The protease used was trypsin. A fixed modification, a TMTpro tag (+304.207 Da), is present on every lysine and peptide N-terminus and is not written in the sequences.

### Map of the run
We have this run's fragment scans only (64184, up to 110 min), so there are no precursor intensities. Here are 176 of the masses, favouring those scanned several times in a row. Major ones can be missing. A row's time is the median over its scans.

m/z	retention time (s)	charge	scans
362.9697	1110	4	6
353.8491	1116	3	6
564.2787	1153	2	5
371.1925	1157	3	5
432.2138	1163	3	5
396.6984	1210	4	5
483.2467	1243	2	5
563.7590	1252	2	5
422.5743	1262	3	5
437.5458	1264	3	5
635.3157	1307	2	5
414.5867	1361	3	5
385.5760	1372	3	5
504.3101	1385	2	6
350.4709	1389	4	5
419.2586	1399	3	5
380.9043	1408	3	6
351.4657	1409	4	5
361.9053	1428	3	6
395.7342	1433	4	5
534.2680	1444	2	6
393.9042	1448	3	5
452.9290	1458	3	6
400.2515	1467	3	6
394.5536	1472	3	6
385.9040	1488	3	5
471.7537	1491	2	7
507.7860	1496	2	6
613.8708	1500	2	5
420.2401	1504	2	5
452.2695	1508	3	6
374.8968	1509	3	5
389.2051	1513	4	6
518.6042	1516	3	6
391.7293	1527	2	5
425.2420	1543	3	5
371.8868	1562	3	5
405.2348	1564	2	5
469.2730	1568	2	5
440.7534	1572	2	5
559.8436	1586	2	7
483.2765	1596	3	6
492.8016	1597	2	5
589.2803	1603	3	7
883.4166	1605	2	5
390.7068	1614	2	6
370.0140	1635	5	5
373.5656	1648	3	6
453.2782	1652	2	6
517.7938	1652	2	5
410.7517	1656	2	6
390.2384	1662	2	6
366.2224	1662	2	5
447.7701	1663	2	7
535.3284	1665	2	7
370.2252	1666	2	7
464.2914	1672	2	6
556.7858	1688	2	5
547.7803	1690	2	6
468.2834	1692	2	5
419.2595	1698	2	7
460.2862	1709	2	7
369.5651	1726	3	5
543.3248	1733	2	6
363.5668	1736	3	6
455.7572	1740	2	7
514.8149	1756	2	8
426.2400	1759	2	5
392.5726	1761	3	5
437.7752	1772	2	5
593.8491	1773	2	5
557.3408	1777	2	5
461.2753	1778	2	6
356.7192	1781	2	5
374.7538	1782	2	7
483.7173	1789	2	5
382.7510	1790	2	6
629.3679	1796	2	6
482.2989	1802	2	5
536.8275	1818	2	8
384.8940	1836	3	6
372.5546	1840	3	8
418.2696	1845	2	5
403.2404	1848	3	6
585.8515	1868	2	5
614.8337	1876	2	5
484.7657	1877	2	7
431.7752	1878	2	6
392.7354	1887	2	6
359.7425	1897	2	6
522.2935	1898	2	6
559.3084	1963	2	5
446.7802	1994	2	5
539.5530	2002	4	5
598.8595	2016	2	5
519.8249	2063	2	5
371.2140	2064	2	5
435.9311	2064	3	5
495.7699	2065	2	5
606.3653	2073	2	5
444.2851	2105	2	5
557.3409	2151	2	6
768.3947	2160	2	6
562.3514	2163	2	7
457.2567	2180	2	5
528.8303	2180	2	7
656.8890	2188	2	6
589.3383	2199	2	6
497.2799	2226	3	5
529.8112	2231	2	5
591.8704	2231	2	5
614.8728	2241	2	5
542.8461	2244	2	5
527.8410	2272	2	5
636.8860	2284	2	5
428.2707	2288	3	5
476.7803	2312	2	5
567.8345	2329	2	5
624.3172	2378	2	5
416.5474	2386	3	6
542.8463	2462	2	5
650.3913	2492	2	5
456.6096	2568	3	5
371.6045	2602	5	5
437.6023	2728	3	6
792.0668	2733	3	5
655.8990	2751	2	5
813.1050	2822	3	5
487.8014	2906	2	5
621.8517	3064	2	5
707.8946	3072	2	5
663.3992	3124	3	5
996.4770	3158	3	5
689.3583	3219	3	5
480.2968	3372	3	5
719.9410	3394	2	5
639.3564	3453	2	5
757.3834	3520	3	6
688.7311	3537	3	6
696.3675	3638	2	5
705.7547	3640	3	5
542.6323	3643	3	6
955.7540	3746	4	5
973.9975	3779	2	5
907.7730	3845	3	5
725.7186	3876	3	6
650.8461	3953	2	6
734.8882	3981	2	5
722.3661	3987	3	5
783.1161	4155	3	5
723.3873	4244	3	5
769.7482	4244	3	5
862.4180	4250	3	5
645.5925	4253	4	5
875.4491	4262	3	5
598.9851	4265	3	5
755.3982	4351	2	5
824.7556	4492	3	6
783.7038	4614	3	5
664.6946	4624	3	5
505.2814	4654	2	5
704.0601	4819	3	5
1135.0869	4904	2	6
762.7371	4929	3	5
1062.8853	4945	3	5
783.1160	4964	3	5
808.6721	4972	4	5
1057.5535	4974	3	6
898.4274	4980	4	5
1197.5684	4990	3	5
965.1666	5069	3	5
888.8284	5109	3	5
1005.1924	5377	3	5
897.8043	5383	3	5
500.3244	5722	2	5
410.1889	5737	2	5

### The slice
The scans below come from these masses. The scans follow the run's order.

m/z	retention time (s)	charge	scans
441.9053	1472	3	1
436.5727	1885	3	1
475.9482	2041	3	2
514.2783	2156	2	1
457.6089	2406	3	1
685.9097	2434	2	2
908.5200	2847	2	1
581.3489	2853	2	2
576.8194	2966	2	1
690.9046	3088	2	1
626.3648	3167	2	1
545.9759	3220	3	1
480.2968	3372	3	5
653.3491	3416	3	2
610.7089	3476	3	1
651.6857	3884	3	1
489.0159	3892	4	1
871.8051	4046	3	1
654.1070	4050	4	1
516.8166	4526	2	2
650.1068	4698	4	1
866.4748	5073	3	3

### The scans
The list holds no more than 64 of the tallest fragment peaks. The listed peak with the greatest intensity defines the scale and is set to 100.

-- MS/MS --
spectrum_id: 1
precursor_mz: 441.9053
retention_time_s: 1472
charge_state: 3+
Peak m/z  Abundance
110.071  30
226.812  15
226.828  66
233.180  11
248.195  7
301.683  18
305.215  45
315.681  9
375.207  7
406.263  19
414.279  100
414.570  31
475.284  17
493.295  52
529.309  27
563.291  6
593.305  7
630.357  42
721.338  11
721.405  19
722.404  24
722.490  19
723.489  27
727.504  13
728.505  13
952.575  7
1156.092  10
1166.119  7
Assigned peaks: Imm-H 110.07, whole tag 305.22, b3(2+) 315.68, b1 406.26, b2-H2O 475.28, b2 493.30, y5-CH4SO 529.31, y5 593.31, b3 630.36
Likeliest peptide: TSHTSIM[Oxidation]AR (prob. 0.95)

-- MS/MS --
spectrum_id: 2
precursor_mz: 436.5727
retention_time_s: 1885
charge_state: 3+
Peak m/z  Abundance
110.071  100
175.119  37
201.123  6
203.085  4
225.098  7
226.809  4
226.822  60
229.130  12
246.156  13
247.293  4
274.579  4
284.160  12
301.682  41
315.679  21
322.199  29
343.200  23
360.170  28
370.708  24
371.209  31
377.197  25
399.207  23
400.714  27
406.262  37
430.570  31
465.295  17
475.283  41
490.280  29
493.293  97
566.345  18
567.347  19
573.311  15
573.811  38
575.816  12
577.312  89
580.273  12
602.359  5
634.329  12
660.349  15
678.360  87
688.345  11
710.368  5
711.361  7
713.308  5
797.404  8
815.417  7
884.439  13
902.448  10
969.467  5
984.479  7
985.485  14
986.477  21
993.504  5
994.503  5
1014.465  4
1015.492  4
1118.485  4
Against scan 1, the neutral mass is about 16.00 Da lighter. The peaks in common include scan 1's b1, b2 and b3(2+). Moved by the same mass: that scan's y5 to 577.31.
Assigned peaks: Imm-H 110.07, y1 175.12, internal SI 201.12, internal MA 203.09, internal SH 225.10, y2-NH3 229.13, y2 246.16, b3(2+) 315.68, y3-NH3 360.17, y3 377.20, y7-H2O(2+) 399.21, b5-H2O(2+) 400.71, b1 406.26, precursor-H2O(3+) 430.57, a2 465.30, b2-H2O 475.28, y4 490.28, b2 493.29, y5 577.31, a3 602.36, y6-H2O 660.35, y6 678.36, y7-H2O 797.40, y7 815.42, y8-H2O 884.44, y8 902.45
Likeliest peptide: TSHTSIMAR (prob. 0.99)

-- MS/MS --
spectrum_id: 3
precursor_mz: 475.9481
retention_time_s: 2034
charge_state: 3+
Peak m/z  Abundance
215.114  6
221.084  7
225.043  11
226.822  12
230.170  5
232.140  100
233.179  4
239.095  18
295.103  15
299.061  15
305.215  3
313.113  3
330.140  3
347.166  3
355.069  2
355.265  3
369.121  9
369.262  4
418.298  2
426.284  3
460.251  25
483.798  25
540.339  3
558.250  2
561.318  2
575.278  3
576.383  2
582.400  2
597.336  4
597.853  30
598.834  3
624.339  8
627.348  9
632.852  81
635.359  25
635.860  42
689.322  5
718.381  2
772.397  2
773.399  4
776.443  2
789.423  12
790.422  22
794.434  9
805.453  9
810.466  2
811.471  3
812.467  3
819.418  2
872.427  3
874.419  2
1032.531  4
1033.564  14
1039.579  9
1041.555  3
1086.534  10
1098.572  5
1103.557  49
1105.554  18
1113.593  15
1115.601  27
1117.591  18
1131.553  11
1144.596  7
Assigned peaks: y2-NH3 215.11, y2 232.14, whole tag 305.22, y3-NH3 330.14, y3 347.17, b1(2+) 369.26, b2(2+) 426.28, y4 460.25, b3(2+) 483.80, b4(2+) 540.34, y5-NH3 558.25, y5 575.28, b5(2+) 597.85, y6 689.32
Likeliest peptide: KNDIN[Deamidated]GR (prob. 0.99)

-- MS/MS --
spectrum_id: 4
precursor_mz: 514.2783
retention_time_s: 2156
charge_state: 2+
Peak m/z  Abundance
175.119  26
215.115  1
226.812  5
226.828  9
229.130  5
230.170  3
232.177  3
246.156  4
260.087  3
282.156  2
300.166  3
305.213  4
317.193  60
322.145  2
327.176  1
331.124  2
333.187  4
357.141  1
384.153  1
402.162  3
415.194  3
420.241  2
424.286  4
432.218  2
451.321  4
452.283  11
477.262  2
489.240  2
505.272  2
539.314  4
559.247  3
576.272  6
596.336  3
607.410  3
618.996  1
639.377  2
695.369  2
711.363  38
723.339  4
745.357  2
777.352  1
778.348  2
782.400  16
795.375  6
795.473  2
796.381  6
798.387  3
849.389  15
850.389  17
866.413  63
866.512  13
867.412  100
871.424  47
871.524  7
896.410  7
Assigned peaks: y1 175.12, y2-NH3 229.13, y2 246.16, internal SGD 260.09, y3-NH3 300.17, whole tag 305.21, y3 317.19, internal SGDA 331.12, y4-NH3 415.19, a1 424.29, y4 432.22, b1 452.28, y5 489.24, precursor-H2O(2+) 505.27, b2 539.31, y6-NH3 559.25, y6 576.27, b3 596.34, b4 711.36, b5 782.40
Likeliest peptide: FSGDAAR (prob. 0.99)

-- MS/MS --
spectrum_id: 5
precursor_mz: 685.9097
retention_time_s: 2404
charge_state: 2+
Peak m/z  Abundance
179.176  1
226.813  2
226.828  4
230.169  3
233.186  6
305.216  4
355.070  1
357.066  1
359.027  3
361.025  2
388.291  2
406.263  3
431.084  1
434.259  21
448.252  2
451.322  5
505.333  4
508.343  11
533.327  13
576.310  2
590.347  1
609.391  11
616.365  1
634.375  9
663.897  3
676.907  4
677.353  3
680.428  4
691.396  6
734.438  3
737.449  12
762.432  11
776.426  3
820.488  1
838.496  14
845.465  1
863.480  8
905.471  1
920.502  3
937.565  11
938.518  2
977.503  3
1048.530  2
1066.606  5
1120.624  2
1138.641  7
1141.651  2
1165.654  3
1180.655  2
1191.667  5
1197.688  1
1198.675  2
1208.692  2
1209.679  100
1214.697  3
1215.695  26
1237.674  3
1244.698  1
Assigned peaks: whole tag 305.22, a1 406.26, b1 434.26, y1 451.32, a2 505.33, y2 508.34, b2 533.33, y3 609.39, b3-H2O 616.37, b3 634.38, precursor-H2O(2+) 676.91, y4 680.43, b4 691.40, a5 734.44, y5 737.45, b5 762.43, y6-H2O 820.49, y6 838.50, b6-H2O 845.47, b6 863.48, b7 920.50, y7 937.57
Likeliest peptide: EVTGATGK (prob. 0.99)

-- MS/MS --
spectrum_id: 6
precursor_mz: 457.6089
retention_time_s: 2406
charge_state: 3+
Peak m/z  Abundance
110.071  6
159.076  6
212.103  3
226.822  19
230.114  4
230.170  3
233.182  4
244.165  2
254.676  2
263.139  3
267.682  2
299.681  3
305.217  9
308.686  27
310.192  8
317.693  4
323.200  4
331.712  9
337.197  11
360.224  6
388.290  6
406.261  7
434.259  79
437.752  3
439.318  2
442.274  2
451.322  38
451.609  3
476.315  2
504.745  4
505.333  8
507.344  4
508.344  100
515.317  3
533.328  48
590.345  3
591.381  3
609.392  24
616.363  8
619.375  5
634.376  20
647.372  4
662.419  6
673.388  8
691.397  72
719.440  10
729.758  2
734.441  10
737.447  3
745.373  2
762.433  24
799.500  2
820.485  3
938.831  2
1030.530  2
The same neutral mass as scan 5, in a different charge state and at about the same time. Shared peaks include that scan's b2, b3, b4, b5, y1, y2, y3 and y5.
Assigned peaks: internal TG 159.08, internal TGA-H2O 212.10, internal TGA 230.11, y2(2+) 254.68, whole tag 305.22, y4-H2O(2+) 331.71, y5-H2O(2+) 360.22, a1 406.26, b1 434.26, y1 451.32, precursor-H2O(3+) 451.61, a2 505.33, y2 508.34, b2-H2O 515.32, b2 533.33, y3-H2O 591.38, y3 609.39, b3-H2O 616.36, b3 634.38, y4-H2O 662.42, b4-H2O 673.39, b4 691.40, y5-H2O 719.44, a5 734.44, y5 737.45, b5 762.43, y6-H2O 820.49
Likeliest peptide: EVTGATGK (prob. 0.99)

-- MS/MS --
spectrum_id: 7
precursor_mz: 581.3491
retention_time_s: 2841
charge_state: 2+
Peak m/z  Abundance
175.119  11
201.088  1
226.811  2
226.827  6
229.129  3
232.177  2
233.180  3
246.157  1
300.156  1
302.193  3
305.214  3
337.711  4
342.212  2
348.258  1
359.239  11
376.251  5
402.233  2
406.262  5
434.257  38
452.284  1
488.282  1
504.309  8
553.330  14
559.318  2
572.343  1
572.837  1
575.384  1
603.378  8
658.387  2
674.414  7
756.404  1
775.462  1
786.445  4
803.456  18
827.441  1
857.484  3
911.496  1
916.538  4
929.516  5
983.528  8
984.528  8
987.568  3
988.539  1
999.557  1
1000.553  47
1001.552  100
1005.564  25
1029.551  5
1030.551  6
Assigned peaks: y1 175.12, y2-NH3 229.13, y2 246.16, internal VAE 300.16, whole tag 305.21, y3-NH3 342.21, a1 348.26, y3 359.24, b1 376.25, y4 488.28, b2 504.31, y5 559.32, precursor-H2O(2+) 572.34, precursor-NH3(2+) 572.84, a3 575.38, b3 603.38, y6 658.39, b4 674.41, a5 775.46, y7 786.45, b5 803.46, b6 916.54, b7 987.57
Likeliest peptide: AQVAELAR (prob. 0.99)

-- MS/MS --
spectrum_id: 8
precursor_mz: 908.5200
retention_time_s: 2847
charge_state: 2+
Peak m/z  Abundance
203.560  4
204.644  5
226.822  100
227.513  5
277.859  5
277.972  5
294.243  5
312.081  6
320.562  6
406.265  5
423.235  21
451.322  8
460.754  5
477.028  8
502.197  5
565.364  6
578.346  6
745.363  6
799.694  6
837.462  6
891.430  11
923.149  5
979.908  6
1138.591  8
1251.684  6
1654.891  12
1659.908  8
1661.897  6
Assigned peaks: b1 406.27, y1 451.32, y2 565.36, b3 578.35, b6 837.46, b9 1138.59, b10 1251.68
Likeliest peptide: TTASTATAEINK (prob. 0.99)

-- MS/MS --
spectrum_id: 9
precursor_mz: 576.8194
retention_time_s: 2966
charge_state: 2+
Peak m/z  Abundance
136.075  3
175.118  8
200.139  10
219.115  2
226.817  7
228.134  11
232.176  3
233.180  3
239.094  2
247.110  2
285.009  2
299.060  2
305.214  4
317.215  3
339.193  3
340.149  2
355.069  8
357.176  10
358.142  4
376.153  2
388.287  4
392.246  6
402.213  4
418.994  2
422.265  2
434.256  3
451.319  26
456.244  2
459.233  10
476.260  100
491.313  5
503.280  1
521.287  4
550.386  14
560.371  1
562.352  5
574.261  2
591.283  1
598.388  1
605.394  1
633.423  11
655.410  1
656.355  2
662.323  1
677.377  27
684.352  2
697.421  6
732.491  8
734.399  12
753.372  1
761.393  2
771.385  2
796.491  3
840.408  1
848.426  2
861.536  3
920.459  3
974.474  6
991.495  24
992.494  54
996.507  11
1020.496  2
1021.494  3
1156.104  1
Assigned peaks: y1 175.12, whole tag 305.21, b1 392.25, y3-NH3 402.21, y4-NH3 459.23, y4 476.26, b2 491.31, b3 562.35, y5-NH3 574.26, y5 591.28, y6 662.32, b4 677.38, b5 734.40, y7 761.39
Likeliest peptide: SVADGPFR (prob. 0.99)

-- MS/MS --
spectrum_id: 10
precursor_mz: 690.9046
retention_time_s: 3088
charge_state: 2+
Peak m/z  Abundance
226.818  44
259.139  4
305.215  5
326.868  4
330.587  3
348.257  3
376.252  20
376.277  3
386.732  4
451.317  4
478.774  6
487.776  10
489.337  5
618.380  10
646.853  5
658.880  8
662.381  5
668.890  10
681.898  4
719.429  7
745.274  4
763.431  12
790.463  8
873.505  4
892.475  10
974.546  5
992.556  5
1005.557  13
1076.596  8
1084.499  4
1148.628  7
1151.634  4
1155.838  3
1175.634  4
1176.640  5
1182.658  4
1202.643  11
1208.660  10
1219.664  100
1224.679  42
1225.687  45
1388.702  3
Assigned peaks: y2-NH3 259.14, whole tag 305.22, a1 348.26, b1 376.25, b2 489.34, b3 618.38, y6 662.38, precursor-H2O(2+) 681.90, b4 719.43, y7 763.43, b5 790.46, b6-H2O 873.51, y8 892.48, b7-H2O 974.55, b7 992.56, y9 1005.56
Likeliest peptide: AIQ[Deamidated]TATTITR (prob. 0.99)

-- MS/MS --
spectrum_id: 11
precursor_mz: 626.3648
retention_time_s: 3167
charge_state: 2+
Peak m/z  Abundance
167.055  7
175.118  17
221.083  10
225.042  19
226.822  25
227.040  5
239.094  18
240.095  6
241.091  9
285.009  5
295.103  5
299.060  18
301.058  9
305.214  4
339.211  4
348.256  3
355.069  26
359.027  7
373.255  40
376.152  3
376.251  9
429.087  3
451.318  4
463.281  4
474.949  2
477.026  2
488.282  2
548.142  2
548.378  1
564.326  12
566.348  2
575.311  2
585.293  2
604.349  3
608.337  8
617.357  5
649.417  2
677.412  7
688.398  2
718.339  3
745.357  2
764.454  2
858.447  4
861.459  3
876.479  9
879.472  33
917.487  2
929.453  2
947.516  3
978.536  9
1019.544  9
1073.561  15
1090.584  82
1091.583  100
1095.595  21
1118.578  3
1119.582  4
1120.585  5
Assigned peaks: y1 175.12, whole tag 305.21, a1 348.26, y3 373.26, b1 376.25, b2 463.28, y4 488.28, b3 564.33, y5 575.31, precursor-H2O(2+) 617.36, a4 649.42, b4 677.41, y6 688.40, b5 764.45, b6-H2O 861.46, y8 876.48, b6 879.47, b7 978.54
Likeliest peptide: ASTISN[Deamidated]VVR (prob. 0.99)

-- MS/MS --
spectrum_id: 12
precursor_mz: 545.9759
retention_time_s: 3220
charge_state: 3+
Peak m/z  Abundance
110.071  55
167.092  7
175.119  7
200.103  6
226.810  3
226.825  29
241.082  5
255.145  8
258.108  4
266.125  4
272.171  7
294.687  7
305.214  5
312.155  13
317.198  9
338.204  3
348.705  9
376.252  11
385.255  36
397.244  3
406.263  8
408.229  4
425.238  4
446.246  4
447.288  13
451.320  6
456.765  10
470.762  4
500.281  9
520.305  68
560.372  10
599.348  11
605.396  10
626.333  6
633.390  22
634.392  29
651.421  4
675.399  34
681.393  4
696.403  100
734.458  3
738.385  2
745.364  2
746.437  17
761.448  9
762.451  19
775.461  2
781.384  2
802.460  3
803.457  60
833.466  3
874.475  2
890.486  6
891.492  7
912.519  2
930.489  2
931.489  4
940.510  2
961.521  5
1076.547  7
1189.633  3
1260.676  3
Assigned peaks: Imm-H 110.07, y1 175.12, y2-NH3 255.15, internal AGH 266.13, y2 272.17, whole tag 305.21, internal PVD 312.16, y6(2+) 348.71, b1 376.25, y3 385.26, y7-H2O(2+) 408.23, internal PVDL 425.24, b2 447.29, b7(2+) 470.76, y4 500.28, b3 560.37, y5 599.35, b10(2+) 626.33, b4 675.40, y6 696.40, b5 746.44, a6 775.46, b6 803.46, y7 833.47, y8 890.49, y8 iso1 891.49, a7 912.52, b7 940.51, y9 961.52, y10 1076.55, y11 1189.63, y12 1260.68
Likeliest peptide: AALDAGHPVDLPR (prob. 0.99)

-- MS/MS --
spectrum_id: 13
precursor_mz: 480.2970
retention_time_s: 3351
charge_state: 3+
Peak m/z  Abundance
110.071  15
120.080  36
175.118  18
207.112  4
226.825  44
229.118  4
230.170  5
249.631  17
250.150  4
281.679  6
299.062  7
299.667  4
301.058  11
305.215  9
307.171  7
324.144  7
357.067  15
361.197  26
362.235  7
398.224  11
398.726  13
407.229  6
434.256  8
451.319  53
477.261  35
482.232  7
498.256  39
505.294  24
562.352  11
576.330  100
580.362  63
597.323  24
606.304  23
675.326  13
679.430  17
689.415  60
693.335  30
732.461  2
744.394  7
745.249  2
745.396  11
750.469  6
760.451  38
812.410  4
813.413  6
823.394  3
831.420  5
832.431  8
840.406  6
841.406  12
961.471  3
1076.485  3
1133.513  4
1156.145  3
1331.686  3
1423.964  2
Assigned peaks: internal VE 229.12, y2-H2O(2+) 281.68, whole tag 305.22, b1 434.26, y1 451.32, b2 505.29, y2-H2O 562.35, b3 576.33, y2 580.36, y3 679.43, b4 689.42, y4-H2O 732.46, y4 750.47, b5 760.45
Likeliest peptide: EAALAVEK (prob. 0.99)
Apparently also in the isolation window: GDESFVHWR (3+, m/z 479.58): y1 175.12, y2 361.20, b2 477.26, y3 498.26, y4 597.32, b3 606.30, b4 693.34, y5 744.39, y6 831.42, b5 840.41

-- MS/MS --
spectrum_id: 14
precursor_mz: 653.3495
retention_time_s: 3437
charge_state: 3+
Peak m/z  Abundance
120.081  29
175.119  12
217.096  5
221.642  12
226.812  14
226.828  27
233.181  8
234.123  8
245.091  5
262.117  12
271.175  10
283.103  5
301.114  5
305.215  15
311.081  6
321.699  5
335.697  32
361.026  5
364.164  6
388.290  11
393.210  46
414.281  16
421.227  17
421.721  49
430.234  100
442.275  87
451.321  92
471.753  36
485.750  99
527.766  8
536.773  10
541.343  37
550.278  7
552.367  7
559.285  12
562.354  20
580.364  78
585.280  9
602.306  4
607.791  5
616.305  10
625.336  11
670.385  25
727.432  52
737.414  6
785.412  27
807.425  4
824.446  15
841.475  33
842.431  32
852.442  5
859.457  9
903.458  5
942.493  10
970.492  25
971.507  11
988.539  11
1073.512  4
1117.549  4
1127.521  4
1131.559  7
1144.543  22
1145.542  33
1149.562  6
Assigned peaks: Imm-F 120.08, b1(2+) 221.64, internal FN-CO 234.12, internal FN 262.12, b2(2+) 271.18, internal N[Deamidated]GQ 301.11, whole tag 305.22, b3(2+) 335.70, b4(2+) 393.21, a1 414.28, b5(2+) 421.72, b1 442.28, y1 451.32, b6(2+) 485.75, b2 541.34, b7-H2O(2+) 550.28, b7(2+) 559.29, y2-H2O 562.35, y2 580.36, b8-NH3(2+) 607.79, b8(2+) 616.31, b3 670.39, y3 727.43, b4 785.41, y4-NH3 824.45, y4 841.48, b5 842.43, a6 942.49, b6 970.49, y5 988.54
Likeliest peptide: HVEN[Deamidated]GQFNFEK (prob. 0.99)

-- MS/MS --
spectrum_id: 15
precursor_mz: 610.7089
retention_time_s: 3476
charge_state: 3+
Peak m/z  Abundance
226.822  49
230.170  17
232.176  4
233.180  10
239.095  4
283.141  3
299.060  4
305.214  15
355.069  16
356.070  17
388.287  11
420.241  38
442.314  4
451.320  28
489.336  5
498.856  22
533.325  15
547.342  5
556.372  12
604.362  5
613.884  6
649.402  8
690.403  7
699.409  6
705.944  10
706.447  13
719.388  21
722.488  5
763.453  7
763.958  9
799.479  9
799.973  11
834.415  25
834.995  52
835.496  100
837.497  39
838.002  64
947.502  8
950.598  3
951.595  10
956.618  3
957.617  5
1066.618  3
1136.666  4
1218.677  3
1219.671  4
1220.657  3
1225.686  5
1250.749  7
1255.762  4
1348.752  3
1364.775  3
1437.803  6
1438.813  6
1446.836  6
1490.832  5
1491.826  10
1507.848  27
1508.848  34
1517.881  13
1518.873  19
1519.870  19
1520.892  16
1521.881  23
Assigned peaks: whole tag 305.21, b1 420.24, y2(2+) 442.31, y1 451.32, y3(2+) 498.86, b2 533.33, y4(2+) 556.37, b3 604.36, y5(2+) 613.88, y6(2+) 649.40, b7(2+) 690.40, y7(2+) 705.94, y7(2+) iso1 706.45, b4 719.39, b5 834.42, b6 947.50
Likeliest peptide: DIADDIKK (prob. 0.99)

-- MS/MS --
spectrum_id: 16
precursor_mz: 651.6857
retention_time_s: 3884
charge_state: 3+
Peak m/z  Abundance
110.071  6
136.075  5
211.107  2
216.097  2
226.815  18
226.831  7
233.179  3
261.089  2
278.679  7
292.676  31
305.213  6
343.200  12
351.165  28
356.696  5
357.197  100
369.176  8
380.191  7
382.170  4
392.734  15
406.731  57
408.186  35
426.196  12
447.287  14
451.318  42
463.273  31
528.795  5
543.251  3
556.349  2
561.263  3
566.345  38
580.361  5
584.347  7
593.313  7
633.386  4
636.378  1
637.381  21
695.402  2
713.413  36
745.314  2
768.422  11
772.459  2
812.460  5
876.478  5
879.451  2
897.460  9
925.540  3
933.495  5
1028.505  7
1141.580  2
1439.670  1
Assigned peaks: Imm-H 110.07, internal ME 261.09, b3(2+) 292.68, whole tag 305.21, b4(2+) 357.20, b5(2+) 406.73, b2 447.29, y1 451.32, b6(2+) 463.27, b7(2+) 528.80, a3 556.35, y2 580.36, b3 584.35, b8(2+) 593.31, y3 637.38, y4 768.42, b5 812.46, y5-H2O 879.45, y5 897.46, b6 925.54, y6 1028.51, y7 1141.58
Likeliest peptide: AAHEVLMEMGEK (prob. 0.99)

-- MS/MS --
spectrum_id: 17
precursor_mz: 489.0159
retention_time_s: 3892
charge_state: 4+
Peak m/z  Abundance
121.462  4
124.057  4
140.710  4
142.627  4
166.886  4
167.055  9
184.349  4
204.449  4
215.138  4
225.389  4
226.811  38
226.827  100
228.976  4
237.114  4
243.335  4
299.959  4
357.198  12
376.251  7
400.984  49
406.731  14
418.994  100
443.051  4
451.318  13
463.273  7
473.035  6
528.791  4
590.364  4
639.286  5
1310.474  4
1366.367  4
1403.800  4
Same neutral mass as scan 16, in a different charge state and at about the same time. Shared peaks include that scan's b4(2+), b5(2+), b6(2+), b7(2+) and y1.
Assigned peaks: b4(2+) 357.20, b1 376.25, b5(2+) 406.73, y1 451.32, b6(2+) 463.27, b7(2+) 528.79
Likeliest peptide: AAHEVLMEMGEK (prob. 0.90)

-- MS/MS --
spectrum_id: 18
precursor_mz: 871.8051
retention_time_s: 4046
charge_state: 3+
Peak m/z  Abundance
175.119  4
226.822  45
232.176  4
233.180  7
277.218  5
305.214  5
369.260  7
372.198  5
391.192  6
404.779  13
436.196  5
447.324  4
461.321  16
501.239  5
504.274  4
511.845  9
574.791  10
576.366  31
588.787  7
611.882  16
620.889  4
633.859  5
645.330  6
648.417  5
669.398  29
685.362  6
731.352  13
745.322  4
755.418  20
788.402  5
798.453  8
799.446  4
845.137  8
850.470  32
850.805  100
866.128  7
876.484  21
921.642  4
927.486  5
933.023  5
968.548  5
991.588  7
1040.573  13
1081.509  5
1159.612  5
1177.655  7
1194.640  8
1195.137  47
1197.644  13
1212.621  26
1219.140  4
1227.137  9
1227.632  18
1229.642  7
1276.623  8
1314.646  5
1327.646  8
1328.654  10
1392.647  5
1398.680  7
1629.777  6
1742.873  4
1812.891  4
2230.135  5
Assigned peaks: y1 175.12, whole tag 305.21, b1(2+) 369.26, y3-CH4SO 372.20, b2(2+) 404.78, y3 436.20, b3(2+) 461.32, y4-CH4SO 501.24, b4(2+) 511.85, b5(2+) 576.37, b6(2+) 611.88, b7(2+) 669.40, y6-CH4SO 685.36, y6-H2O 731.35, b9(2+) 755.42, precursor-CH4SO(3+) 850.47, precursor-NH3(3+) 866.13, b11(2+) 876.48, b3 921.64, y8-CH4SO 927.49, b12(2+) 933.02, b13(2+) 968.55, y9-CH4SO 1040.57, y11-CH4SO 1212.62, y11 1276.62, y12-CH4SO 1327.65, y12-CH4SO iso1 1328.65, y13-CH4SO 1398.68, y17-CH4SO 1812.89
Likeliest peptide: KALTEAN[Deamidated]GDIELAIENM[Oxidation]R (prob. 0.99)

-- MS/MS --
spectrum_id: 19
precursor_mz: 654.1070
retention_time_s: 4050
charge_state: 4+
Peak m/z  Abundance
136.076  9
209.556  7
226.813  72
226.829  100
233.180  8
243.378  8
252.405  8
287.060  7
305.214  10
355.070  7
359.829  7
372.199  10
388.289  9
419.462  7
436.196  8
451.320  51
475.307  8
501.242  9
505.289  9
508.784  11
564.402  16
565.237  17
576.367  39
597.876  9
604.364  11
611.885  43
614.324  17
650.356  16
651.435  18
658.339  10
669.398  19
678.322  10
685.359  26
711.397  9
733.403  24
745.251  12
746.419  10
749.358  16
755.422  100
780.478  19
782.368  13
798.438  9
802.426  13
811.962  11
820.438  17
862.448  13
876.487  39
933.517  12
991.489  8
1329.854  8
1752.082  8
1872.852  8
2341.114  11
The same neutral mass as scan 18, at another charge and at about the same time. Shared peaks include that scan's b5(2+), b6(2+), b7(2+), b9(2+), b11(2+) and y3.
Assigned peaks: whole tag 305.21, y3-CH4SO 372.20, y3 436.20, y4-CH4SO 501.24, y4 565.24, b5(2+) 576.37, b6(2+) 611.89, y5-CH4SO 614.32, b7(2+) 669.40, y5 678.32, y6-CH4SO 685.36, b9-H2O(2+) 746.42, y6 749.36, b9(2+) 755.42, b10(2+) 811.96, y7 862.45, b11(2+) 876.49, y8 991.49
Likeliest peptide: KALTEAN[Deamidated]GDIELAIENM[Oxidation]R (prob. 0.99)

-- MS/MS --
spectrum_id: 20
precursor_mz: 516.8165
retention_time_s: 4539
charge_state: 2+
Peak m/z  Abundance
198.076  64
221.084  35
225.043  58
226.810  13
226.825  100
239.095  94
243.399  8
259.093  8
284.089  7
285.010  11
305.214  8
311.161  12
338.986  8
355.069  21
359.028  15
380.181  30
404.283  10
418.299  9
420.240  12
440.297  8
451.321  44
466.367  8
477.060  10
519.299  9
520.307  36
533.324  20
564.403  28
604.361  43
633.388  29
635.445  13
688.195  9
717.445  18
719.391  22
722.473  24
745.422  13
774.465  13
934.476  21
Assigned peaks: no ion series assigned
Likeliest peptide: none found

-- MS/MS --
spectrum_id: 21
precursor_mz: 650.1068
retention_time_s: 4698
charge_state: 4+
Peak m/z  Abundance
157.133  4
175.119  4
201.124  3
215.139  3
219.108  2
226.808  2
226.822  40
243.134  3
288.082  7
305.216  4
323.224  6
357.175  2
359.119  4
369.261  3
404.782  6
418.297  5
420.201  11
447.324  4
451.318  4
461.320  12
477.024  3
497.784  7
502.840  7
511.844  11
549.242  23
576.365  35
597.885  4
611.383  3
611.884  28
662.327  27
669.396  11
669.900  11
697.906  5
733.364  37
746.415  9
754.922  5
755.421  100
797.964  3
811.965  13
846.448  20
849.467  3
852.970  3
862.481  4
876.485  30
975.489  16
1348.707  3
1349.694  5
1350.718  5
Compared with scan 18, the neutral mass is about 16.00 Da lighter. Recurring here: that scan's b3(2+), b4(2+), b5(2+), b6(2+), b7(2+), b9(2+), b11(2+) and y1. Moved by the same mass: that scan's y3 to 420.20.
Assigned peaks: y1 175.12, internal LT 215.14, internal IE 243.13, internal N[Deamidated]GD 288.08, whole tag 305.22, internal IEN 357.18, internal AN[Deamidated]GD 359.12, b1(2+) 369.26, b2(2+) 404.78, y3 420.20, b3(2+) 461.32, b4-H2O(2+) 502.84, b4(2+) 511.84, y4 549.24, b5(2+) 576.37, b6(2+) 611.88, y5 662.33, b7(2+) 669.40, b7(2+) iso1 669.90, b8(2+) 697.91, y6 733.36, b9-H2O(2+) 746.42, b9(2+) 755.42, b10(2+) 811.97, y7 846.45, b11(2+) 876.49, y8 975.49
Likeliest peptide: KALTEAN[Deamidated]GDIELAIENMR (prob. 0.99)

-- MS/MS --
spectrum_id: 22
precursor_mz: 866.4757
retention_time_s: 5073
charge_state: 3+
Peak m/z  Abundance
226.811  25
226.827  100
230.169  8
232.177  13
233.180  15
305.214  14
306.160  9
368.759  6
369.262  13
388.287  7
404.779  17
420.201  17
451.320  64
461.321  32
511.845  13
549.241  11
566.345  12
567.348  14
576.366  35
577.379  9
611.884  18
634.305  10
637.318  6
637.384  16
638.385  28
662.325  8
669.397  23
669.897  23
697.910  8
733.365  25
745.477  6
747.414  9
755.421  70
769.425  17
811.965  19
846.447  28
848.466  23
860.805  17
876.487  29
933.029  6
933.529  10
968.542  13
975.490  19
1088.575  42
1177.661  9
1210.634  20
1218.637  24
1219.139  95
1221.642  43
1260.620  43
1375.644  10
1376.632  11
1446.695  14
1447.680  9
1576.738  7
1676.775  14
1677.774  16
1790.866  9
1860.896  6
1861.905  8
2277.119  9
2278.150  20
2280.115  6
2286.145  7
Same neutral mass as scan 21, at another charge, but 6 min later. Recurring here: that scan's b10(2+), b11(2+), y3, y4, y5, y6, y7 and y8.
Assigned peaks: whole tag 305.21, y2 306.16, b1(2+) 369.26, b2(2+) 404.78, y3 420.20, b3(2+) 461.32, b4(2+) 511.85, y4 549.24, b5(2+) 576.37, b6(2+) 611.88, y5 662.33, b7(2+) 669.40, b7(2+) iso1 669.90, b8(2+) 697.91, y6 733.37, b9(2+) 755.42, b10(2+) 811.97, y7 846.45, b11(2+) 876.49, b12(2+) 933.03, b12(2+) iso1 933.53, b13(2+) 968.54, y8 975.49, y9 1088.58, y11 1260.62, y12 1375.64, y13 1446.70, y15 1676.78, y15 iso1 1677.77, y17 1860.90, y17 iso1 1861.91
Likeliest peptide: KALTEAN[Deamidated]GDIELAIENMR (prob. 0.99)

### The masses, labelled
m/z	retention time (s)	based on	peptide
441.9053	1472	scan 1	TSHTSIM[Oxidation]AR
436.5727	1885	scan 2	TSHTSIMAR
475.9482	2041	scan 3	KNDIN[Deamidated]GR
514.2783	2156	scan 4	FSGDAAR
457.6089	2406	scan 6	EVTGATGK
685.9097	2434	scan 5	EVTGATGK
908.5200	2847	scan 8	TTASTATAEINK
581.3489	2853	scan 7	AQVAELAR
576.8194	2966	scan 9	SVADGPFR
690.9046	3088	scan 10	AIQ[Deamidated]TATTITR
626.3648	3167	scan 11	ASTISN[Deamidated]VVR
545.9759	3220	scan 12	AALDAGHPVDLPR
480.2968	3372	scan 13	EAALAVEK
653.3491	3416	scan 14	HVEN[Deamidated]GQFNFEK
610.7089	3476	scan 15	DIADDIKK
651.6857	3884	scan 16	AAHEVLMEMGEK
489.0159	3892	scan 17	AAHEVLMEMGEK
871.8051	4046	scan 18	KALTEAN[Deamidated]GDIELAIENM[Oxidation]R
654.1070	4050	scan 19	KALTEAN[Deamidated]GDIELAIENM[Oxidation]R
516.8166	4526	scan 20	unassigned
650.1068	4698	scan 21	KALTEAN[Deamidated]GDIELAIENMR
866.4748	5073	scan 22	KALTEAN[Deamidated]GDIELAIENMR